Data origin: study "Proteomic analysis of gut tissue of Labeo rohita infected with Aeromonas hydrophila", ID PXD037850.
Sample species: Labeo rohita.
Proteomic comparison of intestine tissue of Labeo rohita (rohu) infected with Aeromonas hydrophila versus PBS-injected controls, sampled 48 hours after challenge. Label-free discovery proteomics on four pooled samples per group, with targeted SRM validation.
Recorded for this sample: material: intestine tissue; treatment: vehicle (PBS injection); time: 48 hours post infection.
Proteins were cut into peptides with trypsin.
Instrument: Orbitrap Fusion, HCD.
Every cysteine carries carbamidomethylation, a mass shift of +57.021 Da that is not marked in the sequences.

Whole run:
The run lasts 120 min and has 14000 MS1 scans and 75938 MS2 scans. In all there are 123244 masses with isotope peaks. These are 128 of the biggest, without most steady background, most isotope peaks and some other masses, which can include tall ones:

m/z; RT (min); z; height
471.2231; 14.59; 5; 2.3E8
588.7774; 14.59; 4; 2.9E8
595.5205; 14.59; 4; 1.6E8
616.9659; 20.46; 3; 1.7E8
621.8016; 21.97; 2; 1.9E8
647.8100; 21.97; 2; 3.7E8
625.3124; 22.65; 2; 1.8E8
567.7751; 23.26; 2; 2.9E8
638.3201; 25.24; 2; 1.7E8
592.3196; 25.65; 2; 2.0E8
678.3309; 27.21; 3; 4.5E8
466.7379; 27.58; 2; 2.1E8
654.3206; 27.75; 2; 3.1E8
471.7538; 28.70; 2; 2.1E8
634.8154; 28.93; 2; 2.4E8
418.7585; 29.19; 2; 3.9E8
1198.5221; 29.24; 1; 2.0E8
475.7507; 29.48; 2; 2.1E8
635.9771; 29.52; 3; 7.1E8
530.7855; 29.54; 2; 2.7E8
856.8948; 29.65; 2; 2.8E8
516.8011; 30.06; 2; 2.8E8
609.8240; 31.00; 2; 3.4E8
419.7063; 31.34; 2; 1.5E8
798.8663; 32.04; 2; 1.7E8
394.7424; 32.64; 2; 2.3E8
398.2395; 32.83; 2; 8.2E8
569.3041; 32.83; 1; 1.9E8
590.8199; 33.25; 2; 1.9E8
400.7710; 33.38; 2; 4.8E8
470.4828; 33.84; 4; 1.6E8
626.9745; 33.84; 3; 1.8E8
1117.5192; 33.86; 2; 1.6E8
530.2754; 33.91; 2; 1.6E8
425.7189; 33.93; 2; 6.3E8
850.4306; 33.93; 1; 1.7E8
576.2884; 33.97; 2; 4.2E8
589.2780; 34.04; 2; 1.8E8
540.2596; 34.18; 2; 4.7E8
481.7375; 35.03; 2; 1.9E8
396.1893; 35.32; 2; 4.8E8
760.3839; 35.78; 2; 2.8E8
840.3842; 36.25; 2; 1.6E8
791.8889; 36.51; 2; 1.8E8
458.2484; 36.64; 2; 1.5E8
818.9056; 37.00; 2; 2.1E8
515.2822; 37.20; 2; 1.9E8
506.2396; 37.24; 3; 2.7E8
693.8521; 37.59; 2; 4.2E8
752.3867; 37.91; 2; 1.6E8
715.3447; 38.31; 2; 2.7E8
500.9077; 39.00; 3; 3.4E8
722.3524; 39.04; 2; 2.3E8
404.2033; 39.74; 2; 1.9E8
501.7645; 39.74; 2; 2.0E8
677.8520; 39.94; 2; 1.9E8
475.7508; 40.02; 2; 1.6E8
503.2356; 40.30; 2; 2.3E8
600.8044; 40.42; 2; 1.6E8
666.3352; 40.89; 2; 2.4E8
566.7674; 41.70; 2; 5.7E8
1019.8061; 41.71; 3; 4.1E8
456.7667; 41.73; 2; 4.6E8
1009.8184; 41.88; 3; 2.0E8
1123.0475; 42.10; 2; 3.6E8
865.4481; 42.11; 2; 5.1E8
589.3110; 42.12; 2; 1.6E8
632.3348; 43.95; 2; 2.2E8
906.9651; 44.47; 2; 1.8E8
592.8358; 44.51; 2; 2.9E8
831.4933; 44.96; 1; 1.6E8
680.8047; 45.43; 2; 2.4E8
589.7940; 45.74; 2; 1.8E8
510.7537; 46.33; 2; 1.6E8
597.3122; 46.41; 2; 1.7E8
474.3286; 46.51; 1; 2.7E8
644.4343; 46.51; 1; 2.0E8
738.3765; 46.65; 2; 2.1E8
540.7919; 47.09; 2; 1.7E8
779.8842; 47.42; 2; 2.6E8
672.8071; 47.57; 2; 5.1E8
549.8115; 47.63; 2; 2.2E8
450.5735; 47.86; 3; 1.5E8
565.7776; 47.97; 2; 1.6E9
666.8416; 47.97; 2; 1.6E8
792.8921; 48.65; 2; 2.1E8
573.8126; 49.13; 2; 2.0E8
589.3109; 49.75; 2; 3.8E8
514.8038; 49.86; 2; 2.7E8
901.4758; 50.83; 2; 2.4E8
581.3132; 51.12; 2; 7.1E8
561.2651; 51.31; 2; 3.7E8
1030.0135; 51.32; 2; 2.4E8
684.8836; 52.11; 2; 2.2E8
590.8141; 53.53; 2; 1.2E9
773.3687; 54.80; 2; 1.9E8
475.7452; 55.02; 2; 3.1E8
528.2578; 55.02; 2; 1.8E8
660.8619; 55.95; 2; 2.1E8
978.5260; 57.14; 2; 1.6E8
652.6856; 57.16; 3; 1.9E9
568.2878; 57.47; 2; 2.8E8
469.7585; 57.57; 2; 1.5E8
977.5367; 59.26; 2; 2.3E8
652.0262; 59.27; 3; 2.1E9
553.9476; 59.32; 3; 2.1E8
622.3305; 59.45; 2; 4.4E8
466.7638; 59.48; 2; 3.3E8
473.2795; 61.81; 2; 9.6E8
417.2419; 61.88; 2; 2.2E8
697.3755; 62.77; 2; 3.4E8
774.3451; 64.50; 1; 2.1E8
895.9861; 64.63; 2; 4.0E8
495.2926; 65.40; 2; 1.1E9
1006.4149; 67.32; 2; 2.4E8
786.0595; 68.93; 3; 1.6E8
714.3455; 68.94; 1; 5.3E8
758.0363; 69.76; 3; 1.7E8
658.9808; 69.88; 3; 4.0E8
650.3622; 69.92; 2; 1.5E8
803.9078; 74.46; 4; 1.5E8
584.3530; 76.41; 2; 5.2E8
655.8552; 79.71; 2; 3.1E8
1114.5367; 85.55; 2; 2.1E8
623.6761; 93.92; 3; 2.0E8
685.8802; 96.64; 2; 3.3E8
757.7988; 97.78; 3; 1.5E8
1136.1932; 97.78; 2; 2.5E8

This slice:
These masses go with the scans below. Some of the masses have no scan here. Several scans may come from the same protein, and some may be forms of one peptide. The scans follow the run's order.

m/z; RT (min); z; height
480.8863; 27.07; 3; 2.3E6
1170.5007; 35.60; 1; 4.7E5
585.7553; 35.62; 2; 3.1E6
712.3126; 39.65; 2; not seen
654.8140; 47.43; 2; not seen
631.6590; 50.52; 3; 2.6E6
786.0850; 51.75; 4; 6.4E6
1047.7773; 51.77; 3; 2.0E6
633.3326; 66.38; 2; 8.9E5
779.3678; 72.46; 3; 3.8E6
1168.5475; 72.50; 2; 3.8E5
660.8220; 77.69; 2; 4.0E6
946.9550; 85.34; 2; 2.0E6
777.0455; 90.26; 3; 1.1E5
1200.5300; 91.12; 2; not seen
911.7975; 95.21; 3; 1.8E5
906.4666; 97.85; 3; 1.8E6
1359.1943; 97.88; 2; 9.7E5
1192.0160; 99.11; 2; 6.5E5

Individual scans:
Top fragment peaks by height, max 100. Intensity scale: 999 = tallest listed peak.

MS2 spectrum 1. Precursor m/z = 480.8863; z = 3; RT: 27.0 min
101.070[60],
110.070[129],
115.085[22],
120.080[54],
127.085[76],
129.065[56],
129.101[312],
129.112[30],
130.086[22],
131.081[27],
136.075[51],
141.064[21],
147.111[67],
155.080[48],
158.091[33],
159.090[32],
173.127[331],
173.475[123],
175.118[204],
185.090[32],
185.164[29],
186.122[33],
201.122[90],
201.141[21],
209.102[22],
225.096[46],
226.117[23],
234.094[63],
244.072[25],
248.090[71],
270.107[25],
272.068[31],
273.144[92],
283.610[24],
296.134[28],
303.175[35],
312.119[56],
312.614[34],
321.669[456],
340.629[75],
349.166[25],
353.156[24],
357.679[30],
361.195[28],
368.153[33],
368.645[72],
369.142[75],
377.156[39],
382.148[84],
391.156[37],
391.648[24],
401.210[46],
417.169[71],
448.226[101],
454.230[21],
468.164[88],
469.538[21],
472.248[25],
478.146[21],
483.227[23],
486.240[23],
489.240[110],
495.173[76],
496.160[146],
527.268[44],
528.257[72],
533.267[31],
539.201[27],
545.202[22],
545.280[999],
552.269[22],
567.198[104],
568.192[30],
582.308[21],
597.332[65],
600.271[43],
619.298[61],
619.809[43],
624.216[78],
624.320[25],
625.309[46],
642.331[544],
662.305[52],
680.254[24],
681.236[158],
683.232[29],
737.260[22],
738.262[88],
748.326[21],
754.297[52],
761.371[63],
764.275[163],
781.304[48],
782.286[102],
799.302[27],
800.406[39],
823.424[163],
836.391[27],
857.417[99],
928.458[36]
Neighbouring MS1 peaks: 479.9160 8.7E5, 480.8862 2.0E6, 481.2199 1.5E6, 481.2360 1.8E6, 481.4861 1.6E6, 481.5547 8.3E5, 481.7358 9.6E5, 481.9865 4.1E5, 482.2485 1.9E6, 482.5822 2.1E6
Ions assigned:
101.070: a1
110.070: immonium H
129.065: int(AG)
129.112: immonium R
158.091: y1-NH3
159.090: immonium W
175.118: y1
185.090: int(PS)
209.102: int(HA)
225.096: int(SH)
248.090: b4-H2O(2+)
272.068: b2-NH3
273.144: y4(2+)
283.610: b5-H2O(2+)
296.134: int(SHA)
312.119: b6-H2O(2+)
312.614: b6-NH3(2+)
321.669: y5(2+)
340.629: b7-H2O(2+)
353.156: int(SHAG)
361.195: y2
391.156: b8-H2O(2+)
391.648: b8-NH3(2+)
448.226: y3
495.173: b4-H2O
496.160: b4-NH3
527.268: y4-H2O
528.257: y4-NH3
533.267: y10(2+)
545.280: y4
567.198: b5-NH3
624.216: b6-NH3
624.320: y5-H2O
625.309: y5-NH3
642.331: y5
680.254: b7-H2O
681.236: b7-NH3
781.304: b8-H2O
782.286: b8-NH3
799.302: b8
800.406: y7
857.417: y8
928.458: y9
Likeliest peptide: QCSHAGGTPPSWR
Match confidence: 99%
Source protein: Mucin-2 (H4Q32_018639, A0ABQ8LCS0)

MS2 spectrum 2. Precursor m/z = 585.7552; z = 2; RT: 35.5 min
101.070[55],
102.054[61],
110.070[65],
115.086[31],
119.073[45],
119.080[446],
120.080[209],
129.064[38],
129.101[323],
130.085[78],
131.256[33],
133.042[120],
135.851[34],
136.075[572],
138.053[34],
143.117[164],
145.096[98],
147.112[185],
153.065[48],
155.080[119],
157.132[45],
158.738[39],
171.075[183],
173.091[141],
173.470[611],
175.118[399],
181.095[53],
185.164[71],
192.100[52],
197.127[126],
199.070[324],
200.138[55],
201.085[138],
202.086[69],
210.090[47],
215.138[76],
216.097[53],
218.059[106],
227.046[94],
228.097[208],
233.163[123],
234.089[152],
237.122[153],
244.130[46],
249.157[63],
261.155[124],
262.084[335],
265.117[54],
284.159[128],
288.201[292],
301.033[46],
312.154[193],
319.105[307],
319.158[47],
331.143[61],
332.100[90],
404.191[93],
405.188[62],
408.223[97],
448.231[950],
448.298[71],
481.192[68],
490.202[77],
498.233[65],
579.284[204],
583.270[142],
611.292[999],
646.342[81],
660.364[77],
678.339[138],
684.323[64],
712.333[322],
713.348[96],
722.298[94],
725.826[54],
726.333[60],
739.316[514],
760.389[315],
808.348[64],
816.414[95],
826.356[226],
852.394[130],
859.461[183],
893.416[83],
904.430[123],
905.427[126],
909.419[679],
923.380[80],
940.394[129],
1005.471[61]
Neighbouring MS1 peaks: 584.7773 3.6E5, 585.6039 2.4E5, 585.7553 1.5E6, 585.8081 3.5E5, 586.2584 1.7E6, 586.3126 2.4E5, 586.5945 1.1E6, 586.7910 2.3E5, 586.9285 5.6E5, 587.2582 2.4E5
Ions assigned:
120.080: immonium F
129.101: y1-H2O
130.085: y1-NH3
133.042: immonium C(cam)
147.112: y1
234.089: a2
244.130: y2-NH3
261.155: y2
262.084: b2
319.105: b3
331.143: int(CGI)
332.100: int(CGN)
408.223: y3
579.284: y5
739.316: y6
852.394: y7
909.419: y8
Likeliest peptide: TCGICGNFNK
Match confidence: 99%
Source protein: Mucin-2 (H4Q32_018639, A0ABQ8LCS0)

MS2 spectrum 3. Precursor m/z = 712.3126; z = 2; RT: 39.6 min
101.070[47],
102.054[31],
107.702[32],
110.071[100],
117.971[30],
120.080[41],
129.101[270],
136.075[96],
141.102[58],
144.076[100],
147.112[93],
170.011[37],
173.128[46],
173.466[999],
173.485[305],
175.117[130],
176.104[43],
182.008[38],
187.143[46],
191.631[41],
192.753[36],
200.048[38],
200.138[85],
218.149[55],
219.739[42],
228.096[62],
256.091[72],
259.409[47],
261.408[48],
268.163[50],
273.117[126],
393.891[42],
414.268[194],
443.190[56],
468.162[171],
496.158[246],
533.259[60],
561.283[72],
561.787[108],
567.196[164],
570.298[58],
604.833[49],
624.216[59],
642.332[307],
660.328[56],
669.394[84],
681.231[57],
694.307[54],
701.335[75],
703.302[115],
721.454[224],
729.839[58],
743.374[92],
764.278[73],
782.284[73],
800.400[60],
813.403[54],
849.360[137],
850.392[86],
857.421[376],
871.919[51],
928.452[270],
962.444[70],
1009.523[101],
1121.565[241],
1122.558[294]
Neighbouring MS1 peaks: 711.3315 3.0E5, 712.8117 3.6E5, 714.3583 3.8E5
Compared with scan 1, this peptide measures about 17.03 Da lighter. The peaks in common include scan 1's y1, y5, y7, y8, y9 and y10(2+). Moved by the same mass: scan 1's b8 to 782.284.
Ions assigned:
101.070: immonium Q
110.071: immonium H
175.117: y1
468.162: a4
496.158: b4
533.259: y10(2+)
567.196: b5
624.216: b6
642.332: y5
681.231: b7
703.302: precursor-H2O(2+)
743.374: y6
764.278: b8-H2O
782.284: b8
800.400: y7
857.421: y8
928.452: y9
Likeliest peptide: (pyro)-QCSHAGGTPPSWR
Match confidence: 99%
Source protein: Mucin-2 (H4Q32_018639, A0ABQ8LCS0)

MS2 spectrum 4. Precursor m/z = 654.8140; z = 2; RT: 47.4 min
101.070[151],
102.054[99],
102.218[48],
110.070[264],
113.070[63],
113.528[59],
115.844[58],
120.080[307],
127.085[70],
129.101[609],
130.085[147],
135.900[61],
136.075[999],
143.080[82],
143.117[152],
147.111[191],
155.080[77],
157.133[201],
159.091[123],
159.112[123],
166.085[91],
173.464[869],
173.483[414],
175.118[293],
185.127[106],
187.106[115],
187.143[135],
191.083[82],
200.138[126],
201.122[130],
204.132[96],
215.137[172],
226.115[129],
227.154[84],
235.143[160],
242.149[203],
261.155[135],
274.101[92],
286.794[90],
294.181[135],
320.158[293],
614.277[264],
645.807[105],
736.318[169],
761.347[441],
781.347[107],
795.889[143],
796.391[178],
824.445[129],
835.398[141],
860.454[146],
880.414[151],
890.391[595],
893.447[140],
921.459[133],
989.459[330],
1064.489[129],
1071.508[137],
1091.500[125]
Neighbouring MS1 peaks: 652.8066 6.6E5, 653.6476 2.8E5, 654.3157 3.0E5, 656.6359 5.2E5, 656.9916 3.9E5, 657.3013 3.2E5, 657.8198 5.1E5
Ions assigned:
102.054: immonium E
110.070: immonium H
120.080: immonium F
129.101: a2
136.075: immonium Y
175.118: y1
320.158: b3
614.277: y5
645.807: precursor-H2O(2+)
761.347: y6
890.391: y7
989.459: y8
Likeliest peptide: VGYVEFGNMHR
Match confidence: 98%
Source protein: Mucin-2 (H4Q32_018639, A0ABQ8LCS0)

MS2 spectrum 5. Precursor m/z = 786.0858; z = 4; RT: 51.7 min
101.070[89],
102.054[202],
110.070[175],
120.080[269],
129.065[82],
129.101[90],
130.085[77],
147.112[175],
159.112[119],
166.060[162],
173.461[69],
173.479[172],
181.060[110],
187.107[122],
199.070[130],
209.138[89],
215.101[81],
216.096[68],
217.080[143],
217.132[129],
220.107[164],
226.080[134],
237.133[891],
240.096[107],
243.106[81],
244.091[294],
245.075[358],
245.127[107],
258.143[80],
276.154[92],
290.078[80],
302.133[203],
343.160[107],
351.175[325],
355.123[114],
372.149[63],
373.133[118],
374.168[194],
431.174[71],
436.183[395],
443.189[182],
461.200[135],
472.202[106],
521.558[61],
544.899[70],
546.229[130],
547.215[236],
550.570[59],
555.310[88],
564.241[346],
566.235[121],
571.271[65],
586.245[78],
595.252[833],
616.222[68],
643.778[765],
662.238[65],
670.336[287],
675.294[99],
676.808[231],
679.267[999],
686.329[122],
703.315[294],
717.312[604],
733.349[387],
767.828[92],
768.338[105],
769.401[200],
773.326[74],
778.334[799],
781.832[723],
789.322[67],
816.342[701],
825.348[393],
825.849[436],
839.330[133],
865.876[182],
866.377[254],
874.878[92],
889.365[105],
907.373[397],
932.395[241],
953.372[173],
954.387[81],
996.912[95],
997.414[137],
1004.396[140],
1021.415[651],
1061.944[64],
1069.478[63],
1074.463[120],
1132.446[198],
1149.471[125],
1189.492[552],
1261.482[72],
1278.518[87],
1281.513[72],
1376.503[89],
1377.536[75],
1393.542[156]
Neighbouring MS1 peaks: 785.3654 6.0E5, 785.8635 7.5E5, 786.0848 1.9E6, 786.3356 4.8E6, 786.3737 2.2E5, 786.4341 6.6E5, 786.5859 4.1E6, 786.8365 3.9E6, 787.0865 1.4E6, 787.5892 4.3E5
Ions assigned:
101.070: immonium Q
102.054: immonium E
110.070: immonium H
120.080: immonium F
129.101: y1-H2O
130.085: y1-NH3
147.112: y1
159.112: int(SV-CO)
187.107: int(SV)
199.070: int(ES-H2O)
209.138: a2
215.101: int(VD)
216.096: int(NE-CO)
217.080: int(ES)
217.132: int(PF-CO)
226.080: int(NE-H2O)
237.133: b2
243.106: int(QN)
244.091: int(NE)
245.075: int(ED)
245.127: int(PF)
258.143: y2-H2O
276.154: y2
290.078: int(CE)
302.133: int(SVD)
343.160: int(NEV)
351.175: b3
355.123: int(DEQ-H2O)
372.149: int(EQN)
373.133: int(DEQ)
374.168: int(PFE)
431.174: int(ESVD)
436.183: y3
461.200: int(PFES)
472.202: int(VDEQ)
521.558: b13(3+)
546.229: y4-H2O
547.215: y4-NH3
550.570: b14(3+)
564.241: y4
566.235: y9-H2O(2+)
586.245: b10-H2O(2+)
595.252: b10(2+)
643.778: b11(2+)
662.238: y5-NH3
675.294: int(PFESVD)
679.267: y5
686.329: b6
717.312: b12(2+)
773.326: b13-NH3(2+)
778.334: y6
781.832: b13(2+)
816.342: b14-H2O(2+)
825.348: b14(2+)
825.849: b14(2+) M+1
865.876: b15-H2O(2+)
866.377: b15-H2O(2+) M+1
874.878: b15(2+)
889.365: y7-H2O
907.373: y7
932.395: b16(2+)
996.912: b17(2+)
997.414: b17(2+) M+1
1004.396: y8-NH3
1021.415: y8
1074.463: b9
1132.446: y9-NH3
1149.471: y9
1189.492: b10
1261.482: y10-NH3
1278.518: y10
1393.542: y11
Likeliest peptide: VHNPTHVCEDPFESVDEQNEVDQCEK
Match confidence: 99%
Source protein: Mucin-2 (H4Q32_018639, A0ABQ8LCS0)

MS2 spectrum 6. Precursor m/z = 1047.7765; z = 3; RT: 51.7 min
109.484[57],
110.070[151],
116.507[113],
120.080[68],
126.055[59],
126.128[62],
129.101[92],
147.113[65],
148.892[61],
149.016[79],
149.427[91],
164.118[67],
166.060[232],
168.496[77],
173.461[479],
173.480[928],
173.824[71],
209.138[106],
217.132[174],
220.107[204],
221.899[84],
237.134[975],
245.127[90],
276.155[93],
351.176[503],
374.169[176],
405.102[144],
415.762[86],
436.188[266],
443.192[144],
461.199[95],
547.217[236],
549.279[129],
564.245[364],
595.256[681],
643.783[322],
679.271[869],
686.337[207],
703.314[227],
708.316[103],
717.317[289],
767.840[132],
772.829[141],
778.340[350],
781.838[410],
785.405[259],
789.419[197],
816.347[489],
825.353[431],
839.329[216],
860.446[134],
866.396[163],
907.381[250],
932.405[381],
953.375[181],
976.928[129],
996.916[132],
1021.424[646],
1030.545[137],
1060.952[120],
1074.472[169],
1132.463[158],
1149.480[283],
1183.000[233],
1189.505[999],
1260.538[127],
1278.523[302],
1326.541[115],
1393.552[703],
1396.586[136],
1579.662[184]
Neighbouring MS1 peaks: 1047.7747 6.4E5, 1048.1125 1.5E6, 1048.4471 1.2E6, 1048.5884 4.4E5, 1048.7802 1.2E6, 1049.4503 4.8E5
Same neutral mass as scan 5, in a different charge state and at about the same time. The peaks in common include that scan's y4, y5, y6, y7, y8, y9, y10 and y11.
Ions assigned:
110.070: immonium H
120.080: immonium F
129.101: y1-H2O
147.113: y1
209.138: a2
217.132: int(PF-CO)
237.134: b2
245.127: int(PF)
276.155: y2
351.176: b3
374.169: int(PFE)
436.188: y3
461.199: int(PFES)
547.217: y4-NH3
549.279: b5
564.245: y4
595.256: b10(2+)
643.783: b11(2+)
679.271: y5
686.337: b6
708.316: b12-H2O(2+)
717.317: b12(2+)
772.829: b13-H2O(2+)
778.340: y6
781.838: b13(2+)
785.405: b7
816.347: b14-H2O(2+)
825.353: b14(2+)
907.381: y7
932.405: b16(2+)
996.916: b17(2+)
1021.424: y8
1060.952: b18(2+)
1074.472: b9
1132.463: y9-NH3
1149.480: y9
1189.505: b10
1278.523: y10
1393.552: y11
1579.662: y13
Likeliest peptide: VHNPTHVCEDPFESVDEQNEVDQCEK
Match confidence: 99%
Source protein: Mucin-2 (H4Q32_018639, A0ABQ8LCS0)

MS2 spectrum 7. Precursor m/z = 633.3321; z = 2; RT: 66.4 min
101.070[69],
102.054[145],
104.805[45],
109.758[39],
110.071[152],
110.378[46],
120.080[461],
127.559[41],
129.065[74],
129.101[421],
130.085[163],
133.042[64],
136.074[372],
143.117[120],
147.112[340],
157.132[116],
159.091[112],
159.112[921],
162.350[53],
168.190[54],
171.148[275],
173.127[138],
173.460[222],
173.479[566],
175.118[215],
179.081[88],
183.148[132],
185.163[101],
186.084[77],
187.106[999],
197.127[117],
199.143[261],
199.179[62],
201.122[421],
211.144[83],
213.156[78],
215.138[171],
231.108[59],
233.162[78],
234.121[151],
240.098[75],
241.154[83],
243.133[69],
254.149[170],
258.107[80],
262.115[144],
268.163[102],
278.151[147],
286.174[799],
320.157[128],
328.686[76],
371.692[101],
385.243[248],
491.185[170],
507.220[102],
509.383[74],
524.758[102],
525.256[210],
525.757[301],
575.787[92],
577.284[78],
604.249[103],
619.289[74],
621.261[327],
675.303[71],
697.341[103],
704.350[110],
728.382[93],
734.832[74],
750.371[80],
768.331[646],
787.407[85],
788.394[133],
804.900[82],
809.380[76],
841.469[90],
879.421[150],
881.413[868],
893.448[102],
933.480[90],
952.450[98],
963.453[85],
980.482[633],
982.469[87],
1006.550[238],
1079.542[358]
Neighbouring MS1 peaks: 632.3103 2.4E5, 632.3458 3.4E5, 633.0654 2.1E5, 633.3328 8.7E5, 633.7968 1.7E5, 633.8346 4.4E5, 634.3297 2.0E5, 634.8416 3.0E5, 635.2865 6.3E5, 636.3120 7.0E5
Ions assigned:
120.080: immonium F
129.101: y1-H2O
130.085: y1-NH3
147.112: y1
159.112: a2
171.148: int(VV-CO)
185.163: int(VL-CO)
187.106: b2
199.143: int(VV)
213.156: int(VL)
234.121: int(FN-CO)
262.115: int(FN)
268.163: b3-H2O
278.151: y2
286.174: b3
385.243: b4
491.185: int(FNND)
507.220: y4
621.261: y5
768.331: y6
881.413: y7
963.453: y8-NH3
980.482: y8
1079.542: y9
Likeliest peptide: SVVVLFNNDMK
Match confidence: 99%
Source protein: Mucin-2 (H4Q32_018639, A0ABQ8LCS0)

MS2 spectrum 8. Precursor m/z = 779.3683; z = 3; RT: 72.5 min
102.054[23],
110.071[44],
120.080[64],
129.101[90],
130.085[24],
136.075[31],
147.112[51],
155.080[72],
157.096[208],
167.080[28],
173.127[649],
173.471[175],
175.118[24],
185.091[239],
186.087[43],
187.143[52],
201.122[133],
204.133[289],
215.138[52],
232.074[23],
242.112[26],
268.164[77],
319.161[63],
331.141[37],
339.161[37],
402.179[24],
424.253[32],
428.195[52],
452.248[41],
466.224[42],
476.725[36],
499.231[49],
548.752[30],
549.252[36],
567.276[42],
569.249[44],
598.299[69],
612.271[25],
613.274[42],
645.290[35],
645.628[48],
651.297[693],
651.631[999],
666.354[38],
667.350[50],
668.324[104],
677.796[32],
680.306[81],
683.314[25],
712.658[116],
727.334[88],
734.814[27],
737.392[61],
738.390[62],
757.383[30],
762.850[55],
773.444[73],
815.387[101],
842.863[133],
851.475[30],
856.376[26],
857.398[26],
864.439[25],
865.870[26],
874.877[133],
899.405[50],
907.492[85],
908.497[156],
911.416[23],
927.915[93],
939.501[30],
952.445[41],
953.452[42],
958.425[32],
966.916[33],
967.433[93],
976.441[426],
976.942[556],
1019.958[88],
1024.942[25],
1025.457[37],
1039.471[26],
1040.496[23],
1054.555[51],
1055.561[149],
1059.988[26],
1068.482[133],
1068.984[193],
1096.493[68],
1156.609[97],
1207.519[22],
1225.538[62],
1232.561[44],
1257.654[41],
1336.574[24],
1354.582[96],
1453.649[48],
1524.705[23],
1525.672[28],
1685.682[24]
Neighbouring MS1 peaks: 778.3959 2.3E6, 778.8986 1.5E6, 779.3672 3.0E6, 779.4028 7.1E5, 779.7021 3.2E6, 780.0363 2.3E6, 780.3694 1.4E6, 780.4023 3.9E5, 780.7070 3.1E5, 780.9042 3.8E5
Ions assigned:
102.054: immonium E
110.071: immonium H
120.080: immonium F
129.101: y1-H2O
130.085: y1-NH3
147.112: y1
155.080: int(PG)
157.096: int(PS-CO)
167.080: int(PS-H2O)
173.127: a2
185.091: int(PS)
201.122: b2
204.133: y2
232.074: int(CA)
242.112: int(SPG)
268.164: int(PGL)
319.161: y3
331.141: int(GLC)
402.179: int(GLCA)
428.195: int(PGLC)
452.248: int(PSPGL)
466.224: y4
476.725: y8(2+)
499.231: int(PGLCA)
548.752: y10(2+)
549.252: y10(2+) M+1
567.276: y5
598.299: int(PGLCAV)
613.274: y11(2+)
651.297: y6-NH3
668.324: y6
677.796: y12(2+)
680.306: y19(3+)
712.658: y20(3+)
727.334: y13(2+)
762.850: y14(2+)
815.387: y7
842.863: y15(2+)
899.405: y16(2+)
927.915: y17(2+)
952.445: y8
953.452: y8 M+1
967.433: y18-H2O(2+)
976.441: y18(2+)
976.942: y18(2+) M+1
1019.958: y19(2+)
1039.471: y9
1068.482: y20(2+)
1068.984: y20(2+) M+1
1096.493: y10
1207.519: y11-H2O
1225.538: y11
1336.574: y12-H2O
1354.582: y12
1453.649: y13
1524.705: y14
Likeliest peptide: SIPSPGLCAVEEGSHFTTFDGK
Match confidence: 99%
Source protein: Mucin-2 (H4Q32_018639, A0ABQ8LCS0)
Probable co-eluting peptide: ANNTTFGLASGVFTR, charge 2, m/z 778.40; its peaks: y1 175.118, b2 186.087, y6 666.354, y7 737.392, y9 907.492, y10 1054.555

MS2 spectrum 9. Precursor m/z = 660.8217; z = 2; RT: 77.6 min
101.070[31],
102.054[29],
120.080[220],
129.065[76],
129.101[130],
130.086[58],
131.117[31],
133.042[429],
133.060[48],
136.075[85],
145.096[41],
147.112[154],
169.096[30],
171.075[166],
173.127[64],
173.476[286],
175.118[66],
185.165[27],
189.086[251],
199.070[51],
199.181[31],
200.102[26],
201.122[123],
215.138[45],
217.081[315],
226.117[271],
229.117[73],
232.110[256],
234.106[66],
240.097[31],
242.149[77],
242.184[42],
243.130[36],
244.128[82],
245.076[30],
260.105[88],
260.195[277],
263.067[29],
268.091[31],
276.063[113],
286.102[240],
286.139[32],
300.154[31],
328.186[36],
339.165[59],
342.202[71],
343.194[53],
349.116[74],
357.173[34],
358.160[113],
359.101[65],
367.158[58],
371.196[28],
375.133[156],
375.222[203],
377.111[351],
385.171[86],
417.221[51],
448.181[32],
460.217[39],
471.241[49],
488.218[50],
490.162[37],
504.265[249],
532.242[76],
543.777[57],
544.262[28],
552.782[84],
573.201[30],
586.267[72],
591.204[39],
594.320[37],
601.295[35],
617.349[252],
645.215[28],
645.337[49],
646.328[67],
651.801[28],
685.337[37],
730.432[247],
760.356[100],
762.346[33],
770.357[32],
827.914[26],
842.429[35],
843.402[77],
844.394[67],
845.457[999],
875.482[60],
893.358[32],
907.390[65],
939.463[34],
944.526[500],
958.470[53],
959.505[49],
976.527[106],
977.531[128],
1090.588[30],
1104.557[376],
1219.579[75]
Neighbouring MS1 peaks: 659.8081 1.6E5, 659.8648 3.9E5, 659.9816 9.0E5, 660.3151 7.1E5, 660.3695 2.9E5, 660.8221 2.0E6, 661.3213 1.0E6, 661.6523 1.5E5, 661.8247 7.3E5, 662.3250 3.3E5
Ions assigned:
102.054: immonium E
129.101: y1-H2O
130.086: y1-NH3
133.042: immonium C(cam)
147.112: y1
189.086: a2
199.070: b2-H2O
201.122: int(DL-CO)
217.081: b2
229.117: int(DL)
232.110: int(CV-CO)
242.184: y2-H2O
245.076: int(ED)
260.105: int(CV)
260.195: y2
276.063: int(DC)
328.186: int(VDL)
342.202: int(DLL)
349.116: a3
358.160: int(LED)
359.101: b3-H2O
375.133: int(DCV)
375.222: y3
377.111: b3
471.241: int(DLLE)
488.218: int(CVDL)
490.162: int(DCVD)
504.265: y4
543.777: y9-H2O(2+)
552.782: y9(2+)
591.204: b5
601.295: y10-H2O(2+)
617.349: y5
730.432: y6
845.457: y7
944.526: y8
1104.557: y9
1219.579: y10
Likeliest peptide: TDCVDLLEDLK
Match confidence: 99%
Source protein: Mucin-2 (H4Q32_018639, A0ABQ8LCS0)

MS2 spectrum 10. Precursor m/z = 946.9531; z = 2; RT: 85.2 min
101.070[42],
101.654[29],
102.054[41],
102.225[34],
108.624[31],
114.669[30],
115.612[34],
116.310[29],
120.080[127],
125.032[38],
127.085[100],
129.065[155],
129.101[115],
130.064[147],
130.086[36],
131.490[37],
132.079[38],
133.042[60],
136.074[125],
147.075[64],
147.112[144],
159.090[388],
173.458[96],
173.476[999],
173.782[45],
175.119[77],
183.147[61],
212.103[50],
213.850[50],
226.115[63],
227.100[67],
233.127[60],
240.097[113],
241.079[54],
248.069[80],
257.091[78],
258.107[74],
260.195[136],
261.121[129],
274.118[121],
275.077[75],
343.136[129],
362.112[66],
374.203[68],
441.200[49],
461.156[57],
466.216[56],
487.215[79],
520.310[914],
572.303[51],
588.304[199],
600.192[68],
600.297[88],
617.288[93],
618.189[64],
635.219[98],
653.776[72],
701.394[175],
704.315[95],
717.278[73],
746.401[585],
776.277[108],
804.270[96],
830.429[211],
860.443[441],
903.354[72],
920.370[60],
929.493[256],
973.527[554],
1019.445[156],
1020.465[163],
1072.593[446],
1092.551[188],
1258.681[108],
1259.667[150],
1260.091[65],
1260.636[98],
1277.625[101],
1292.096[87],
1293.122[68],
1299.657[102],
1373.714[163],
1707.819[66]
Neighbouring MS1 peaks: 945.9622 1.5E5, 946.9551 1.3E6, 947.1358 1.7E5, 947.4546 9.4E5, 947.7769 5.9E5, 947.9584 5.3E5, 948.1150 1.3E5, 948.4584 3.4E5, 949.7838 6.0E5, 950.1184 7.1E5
Ions assigned:
102.054: immonium E
129.101: y1-H2O
130.086: y1-NH3
133.042: immonium C(cam)
136.074: immonium Y
147.112: y1
159.090: immonium W
212.103: int(NP)
227.100: int(PE)
233.127: int(PY-CO)
248.069: int(SC)
260.195: y2
261.121: int(PY)
274.118: b2
275.077: int(CN)
343.136: b3-H2O
362.112: int(SCN)
374.203: int(PYI)
461.156: int(CNW)
487.215: int(PEPY)
520.310: y4
600.297: int(PEPYI)
618.189: b5-NH3
635.219: b5
746.401: y6
804.270: b6-NH3
860.443: y7
920.370: b7
973.527: y8
1072.593: y9
1258.681: y10
Likeliest peptide: WSSCNWVLNPEPYIK
Match confidence: 99%
Source protein: Mucin-2 (H4Q32_018639, A0ABQ8LCS0)

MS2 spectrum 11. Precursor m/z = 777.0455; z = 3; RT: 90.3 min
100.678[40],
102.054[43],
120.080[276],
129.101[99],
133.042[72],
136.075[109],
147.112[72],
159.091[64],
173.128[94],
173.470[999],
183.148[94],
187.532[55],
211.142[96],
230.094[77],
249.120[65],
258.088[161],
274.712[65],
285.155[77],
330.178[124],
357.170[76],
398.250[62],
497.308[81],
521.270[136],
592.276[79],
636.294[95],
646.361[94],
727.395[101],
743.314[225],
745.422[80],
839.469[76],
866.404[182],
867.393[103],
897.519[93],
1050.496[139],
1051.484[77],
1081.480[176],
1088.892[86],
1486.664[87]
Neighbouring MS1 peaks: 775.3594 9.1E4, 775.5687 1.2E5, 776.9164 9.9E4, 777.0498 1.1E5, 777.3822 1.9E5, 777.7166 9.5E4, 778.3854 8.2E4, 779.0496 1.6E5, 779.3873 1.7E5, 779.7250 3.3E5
Ions assigned:
102.054: immonium E
120.080: immonium F
129.101: y1-H2O
133.042: immonium C(cam)
147.112: y1
249.120: b2
285.155: int(GQV)
330.178: b3-H2O
521.270: y4
636.294: y5
646.361: b6
743.314: y12(2+)
745.422: b7
866.404: y7
1081.480: y9
Likeliest peptide: FTVLGQVVPCFSQETDTCLK
Match confidence: 90%
Source protein: Mucin-2 (H4Q32_018639, A0ABQ8LCS0)

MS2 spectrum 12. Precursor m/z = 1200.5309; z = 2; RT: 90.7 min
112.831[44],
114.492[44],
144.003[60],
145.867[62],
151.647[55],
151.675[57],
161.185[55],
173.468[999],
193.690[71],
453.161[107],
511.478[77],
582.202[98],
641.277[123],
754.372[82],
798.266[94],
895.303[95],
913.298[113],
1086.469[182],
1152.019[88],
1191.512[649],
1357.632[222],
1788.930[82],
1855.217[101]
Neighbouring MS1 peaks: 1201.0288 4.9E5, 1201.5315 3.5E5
Ions assigned:
453.161: b4-NH3
582.202: b5-NH3
641.277: y5
754.372: y6
798.266: b7-NH3
913.298: b8-NH3
1086.469: y9
1191.512: precursor-H2O(2+)
1357.632: y12
Likeliest peptide: QPEDEDTDISALCATLSEYSR
Match confidence: 60%
Source protein: Mucin-2 (H4Q32_018639, A0ABQ8LCS0), if the peptide is right

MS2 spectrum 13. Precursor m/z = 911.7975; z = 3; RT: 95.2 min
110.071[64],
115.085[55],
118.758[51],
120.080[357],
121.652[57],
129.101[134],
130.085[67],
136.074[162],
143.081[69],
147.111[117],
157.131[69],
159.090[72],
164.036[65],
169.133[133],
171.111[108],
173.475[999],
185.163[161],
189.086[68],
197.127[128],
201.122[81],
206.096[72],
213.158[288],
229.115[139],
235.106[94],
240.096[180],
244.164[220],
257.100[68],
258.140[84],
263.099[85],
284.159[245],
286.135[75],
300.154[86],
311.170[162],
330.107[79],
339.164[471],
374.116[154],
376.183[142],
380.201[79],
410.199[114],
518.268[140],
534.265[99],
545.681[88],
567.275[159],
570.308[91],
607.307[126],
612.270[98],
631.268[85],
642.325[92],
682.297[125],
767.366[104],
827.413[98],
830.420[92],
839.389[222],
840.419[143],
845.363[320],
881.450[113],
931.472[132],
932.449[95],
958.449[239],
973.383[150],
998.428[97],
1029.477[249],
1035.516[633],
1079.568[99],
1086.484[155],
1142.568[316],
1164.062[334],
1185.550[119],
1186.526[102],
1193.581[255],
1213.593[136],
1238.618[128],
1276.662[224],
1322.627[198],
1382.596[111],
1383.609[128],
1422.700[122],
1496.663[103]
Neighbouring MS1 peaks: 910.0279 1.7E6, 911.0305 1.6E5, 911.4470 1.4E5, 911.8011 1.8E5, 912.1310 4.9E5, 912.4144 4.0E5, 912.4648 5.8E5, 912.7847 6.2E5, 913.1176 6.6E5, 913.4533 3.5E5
Ions assigned:
120.080: immonium F
129.101: y1-H2O
130.085: y1-NH3
147.111: y1
159.090: immonium W
185.163: a2
213.158: b2
284.159: int(PVS)
286.135: int(VEG)
518.268: y9(2+)
534.265: y4
570.308: b5
830.420: b7
839.389: y7
931.472: b8
1035.516: y9
1193.581: y11
1213.593: b11
1322.627: y12
Likeliest peptide: VLLDELM(ox)TPQGVVEGTPVSFANSWK
Match confidence: 90%
Source protein: Mucin-2 (H4Q32_018639, A0ABQ8LCS0)

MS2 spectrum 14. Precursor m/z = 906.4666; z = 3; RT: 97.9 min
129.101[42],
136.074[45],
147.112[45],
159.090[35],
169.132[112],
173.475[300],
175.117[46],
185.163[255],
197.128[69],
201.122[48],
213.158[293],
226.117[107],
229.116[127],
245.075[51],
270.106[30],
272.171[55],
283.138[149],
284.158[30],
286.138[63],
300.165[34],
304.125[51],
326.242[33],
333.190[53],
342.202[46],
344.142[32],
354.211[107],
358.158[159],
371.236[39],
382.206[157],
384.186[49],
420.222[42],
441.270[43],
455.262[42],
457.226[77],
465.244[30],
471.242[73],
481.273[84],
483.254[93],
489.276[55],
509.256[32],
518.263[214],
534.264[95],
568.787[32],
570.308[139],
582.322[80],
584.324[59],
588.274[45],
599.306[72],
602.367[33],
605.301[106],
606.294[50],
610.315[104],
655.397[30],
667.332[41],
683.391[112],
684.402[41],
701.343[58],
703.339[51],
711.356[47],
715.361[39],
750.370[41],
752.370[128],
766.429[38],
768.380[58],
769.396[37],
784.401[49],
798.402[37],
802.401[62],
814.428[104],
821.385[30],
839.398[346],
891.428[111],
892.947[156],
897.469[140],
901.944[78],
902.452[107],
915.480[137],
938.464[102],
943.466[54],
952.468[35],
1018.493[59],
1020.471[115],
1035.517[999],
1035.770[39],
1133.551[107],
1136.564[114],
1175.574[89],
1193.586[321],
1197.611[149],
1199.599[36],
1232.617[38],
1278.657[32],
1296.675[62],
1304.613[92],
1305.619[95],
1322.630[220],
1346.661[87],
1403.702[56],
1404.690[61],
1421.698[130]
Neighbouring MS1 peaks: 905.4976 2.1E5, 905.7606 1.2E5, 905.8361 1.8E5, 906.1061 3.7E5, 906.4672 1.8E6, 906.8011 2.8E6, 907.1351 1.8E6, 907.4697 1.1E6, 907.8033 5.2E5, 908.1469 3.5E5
Compared with scan 13, this peptide measures about 15.99 Da lighter. Recurring here: that scan's b5, y1, y4, y7, y9, y9(2+), y11 and y12. Moved by the same mass: scan 13's b7 to 814.428, b8 to 915.480, b11 to 1197.611.
Ions assigned:
129.101: y1-H2O
147.112: y1
159.090: immonium W
169.132: int(PV-CO)
185.163: a2
197.128: int(PV)
201.122: int(LD-CO)
213.158: b2
226.117: int(PQ)
229.116: int(LD)
245.075: int(DE)
283.138: int(PQG)
284.158: int(PVS)
286.138: int(VEG)
326.242: b3
333.190: y2
342.202: int(LLD)
358.158: int(LDE)
382.206: int(PQGV)
384.186: int(TPQG)
420.222: y3
441.270: b4
471.242: int(LLDE)
481.273: int(PQGVV)
509.256: y9-H2O(2+)
518.263: y9(2+)
534.264: y4
568.787: y10(2+)
570.308: b5
588.274: y5-NH3
605.301: y5
610.315: int(PQGVVE)
655.397: a6
683.391: b6
711.356: y13(2+)
752.370: y6
814.428: b7
821.385: y7-H2O
839.398: y7
892.947: y17-H2O(2+)
897.469: b8-H2O
901.944: y17(2+)
902.452: y17(2+) M+1
915.480: b8
938.464: y8
943.466: y18-H2O(2+)
952.468: y18(2+)
1018.493: y9-NH3
1035.517: y9
1136.564: y10
1175.574: y11-H2O
1193.586: y11
1197.611: b11
1278.657: b12-H2O
1296.675: b12
1304.613: y12-H2O
1305.619: y12-H2O M+1
1322.630: y12
1421.698: y13
Likeliest peptide: VLLDELMTPQGVVEGTPVSFANSWK
Match confidence: 99%
Source protein: Mucin-2 (H4Q32_018639, A0ABQ8LCS0)

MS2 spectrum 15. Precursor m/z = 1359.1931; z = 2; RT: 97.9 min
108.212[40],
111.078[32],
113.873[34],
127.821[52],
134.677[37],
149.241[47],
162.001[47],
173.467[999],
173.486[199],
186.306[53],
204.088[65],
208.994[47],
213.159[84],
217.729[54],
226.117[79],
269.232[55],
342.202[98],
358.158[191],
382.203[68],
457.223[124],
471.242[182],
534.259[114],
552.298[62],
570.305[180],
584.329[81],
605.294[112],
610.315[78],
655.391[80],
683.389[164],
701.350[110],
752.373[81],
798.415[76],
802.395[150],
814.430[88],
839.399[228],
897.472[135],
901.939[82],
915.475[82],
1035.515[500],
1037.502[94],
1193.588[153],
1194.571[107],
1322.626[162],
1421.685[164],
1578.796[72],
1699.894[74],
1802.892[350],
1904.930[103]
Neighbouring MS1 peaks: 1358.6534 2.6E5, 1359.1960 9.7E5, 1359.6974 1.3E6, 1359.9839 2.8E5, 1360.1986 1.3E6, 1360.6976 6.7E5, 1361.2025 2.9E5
Same neutral mass as scan 14, at another charge and at about the same time. Shared peaks include scan 14's y5, y6, y7, y9, y11, y12, y13 and y17(2+).
Ions assigned:
213.159: b2
226.117: int(PQ)
358.158: int(LDE)
382.203: int(PQGV)
471.242: int(LLDE)
534.259: y4
552.298: b5-H2O
570.305: b5
605.294: y5
610.315: int(PQGVVE)
655.391: a6
683.389: b6
752.373: y6
814.430: b7
839.399: y7
897.472: b8-H2O
901.939: y17(2+)
915.475: b8
1035.515: y9
1193.588: y11
1322.626: y12
1421.685: y13
1802.892: y17
Likeliest peptide: VLLDELMTPQGVVEGTPVSFANSWK
Match confidence: 99%
Source protein: Mucin-2 (H4Q32_018639, A0ABQ8LCS0)

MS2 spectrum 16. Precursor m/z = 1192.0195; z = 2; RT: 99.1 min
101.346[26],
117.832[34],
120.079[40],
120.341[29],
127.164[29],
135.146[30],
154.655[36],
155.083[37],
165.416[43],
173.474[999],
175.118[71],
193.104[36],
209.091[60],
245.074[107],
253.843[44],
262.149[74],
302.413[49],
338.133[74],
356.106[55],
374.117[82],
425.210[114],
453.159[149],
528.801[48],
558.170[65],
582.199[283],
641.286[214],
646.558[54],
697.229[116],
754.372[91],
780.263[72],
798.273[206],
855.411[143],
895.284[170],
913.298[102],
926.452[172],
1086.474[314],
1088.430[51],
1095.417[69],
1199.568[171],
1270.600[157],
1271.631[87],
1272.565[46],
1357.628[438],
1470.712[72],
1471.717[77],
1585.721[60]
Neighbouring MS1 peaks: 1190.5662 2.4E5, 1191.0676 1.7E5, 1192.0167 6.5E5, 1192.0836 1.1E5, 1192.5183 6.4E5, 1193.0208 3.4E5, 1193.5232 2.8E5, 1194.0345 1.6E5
Ions assigned:
175.118: y1
209.091: b2
245.074: int(ED)
262.149: y2
338.133: b3
356.106: int(EDE-H2O)
374.117: int(EDE)
425.210: y3
453.159: b4
582.199: b5
641.286: y5
697.229: b6
754.372: y6
780.263: b7-H2O
798.273: b7
855.411: y7
895.284: b8-H2O
913.298: b8
926.452: y8
1086.474: y9
1095.417: b10-H2O
1199.568: y10
1270.600: y11
1357.628: y12
1470.712: y13
1471.717: y13 M+1
1585.721: y14
Likeliest peptide: (pyro)-QPEDEDTDISALCATLSEYSR
Match confidence: 99%
Source protein: Mucin-2 (H4Q32_018639, A0ABQ8LCS0)

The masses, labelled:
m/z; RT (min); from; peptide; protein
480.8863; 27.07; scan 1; QCSHAGGTPPSWR; Mucin-2 (A0ABQ8LCS0)
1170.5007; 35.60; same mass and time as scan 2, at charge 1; TCGICGNFNK; Mucin-2 (A0ABQ8LCS0)
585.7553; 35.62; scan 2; TCGICGNFNK; Mucin-2 (A0ABQ8LCS0)
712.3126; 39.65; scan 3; (pyro)-QCSHAGGTPPSWR; Mucin-2 (A0ABQ8LCS0)
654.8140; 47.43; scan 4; VGYVEFGNMHR; Mucin-2 (A0ABQ8LCS0)
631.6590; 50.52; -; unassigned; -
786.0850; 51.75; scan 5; VHNPTHVCEDPFESVDEQNEVDQCEK; Mucin-2 (A0ABQ8LCS0)
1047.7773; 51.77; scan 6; VHNPTHVCEDPFESVDEQNEVDQCEK; Mucin-2 (A0ABQ8LCS0)
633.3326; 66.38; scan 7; SVVVLFNNDMK; Mucin-2 (A0ABQ8LCS0)
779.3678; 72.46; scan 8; SIPSPGLCAVEEGSHFTTFDGK; Mucin-2 (A0ABQ8LCS0)
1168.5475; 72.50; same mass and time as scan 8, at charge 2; SIPSPGLCAVEEGSHFTTFDGK; Mucin-2 (A0ABQ8LCS0)
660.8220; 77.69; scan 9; TDCVDLLEDLK; Mucin-2 (A0ABQ8LCS0)
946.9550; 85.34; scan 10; WSSCNWVLNPEPYIK; Mucin-2 (A0ABQ8LCS0)
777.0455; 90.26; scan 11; FTVLGQVVPCFSQETDTCLK; Mucin-2 (A0ABQ8LCS0)
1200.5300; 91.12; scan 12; QPEDEDTDISALCATLSEYSR (uncertain); Mucin-2 (A0ABQ8LCS0), if the peptide is right
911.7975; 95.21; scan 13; VLLDELM(ox)TPQGVVEGTPVSFANSWK; Mucin-2 (A0ABQ8LCS0)
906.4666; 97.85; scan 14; VLLDELMTPQGVVEGTPVSFANSWK; Mucin-2 (A0ABQ8LCS0)
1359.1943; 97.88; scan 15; VLLDELMTPQGVVEGTPVSFANSWK; Mucin-2 (A0ABQ8LCS0)
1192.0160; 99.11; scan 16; (pyro)-QPEDEDTDISALCATLSEYSR; Mucin-2 (A0ABQ8LCS0)

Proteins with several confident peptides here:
- Scans 1, 2, 3, 4, 5, 6, 7, 8, 9, 10, 11, 13, 14, 15 and 16: 11 peptides of Mucin-2 (H4Q32_018639, A0ABQ8LCS0). These scans cover residues 184-220, 223-248, 258-291, 312-333, 354-384 and 452-486 of its 2402 residues. Scan 12 may belong here too.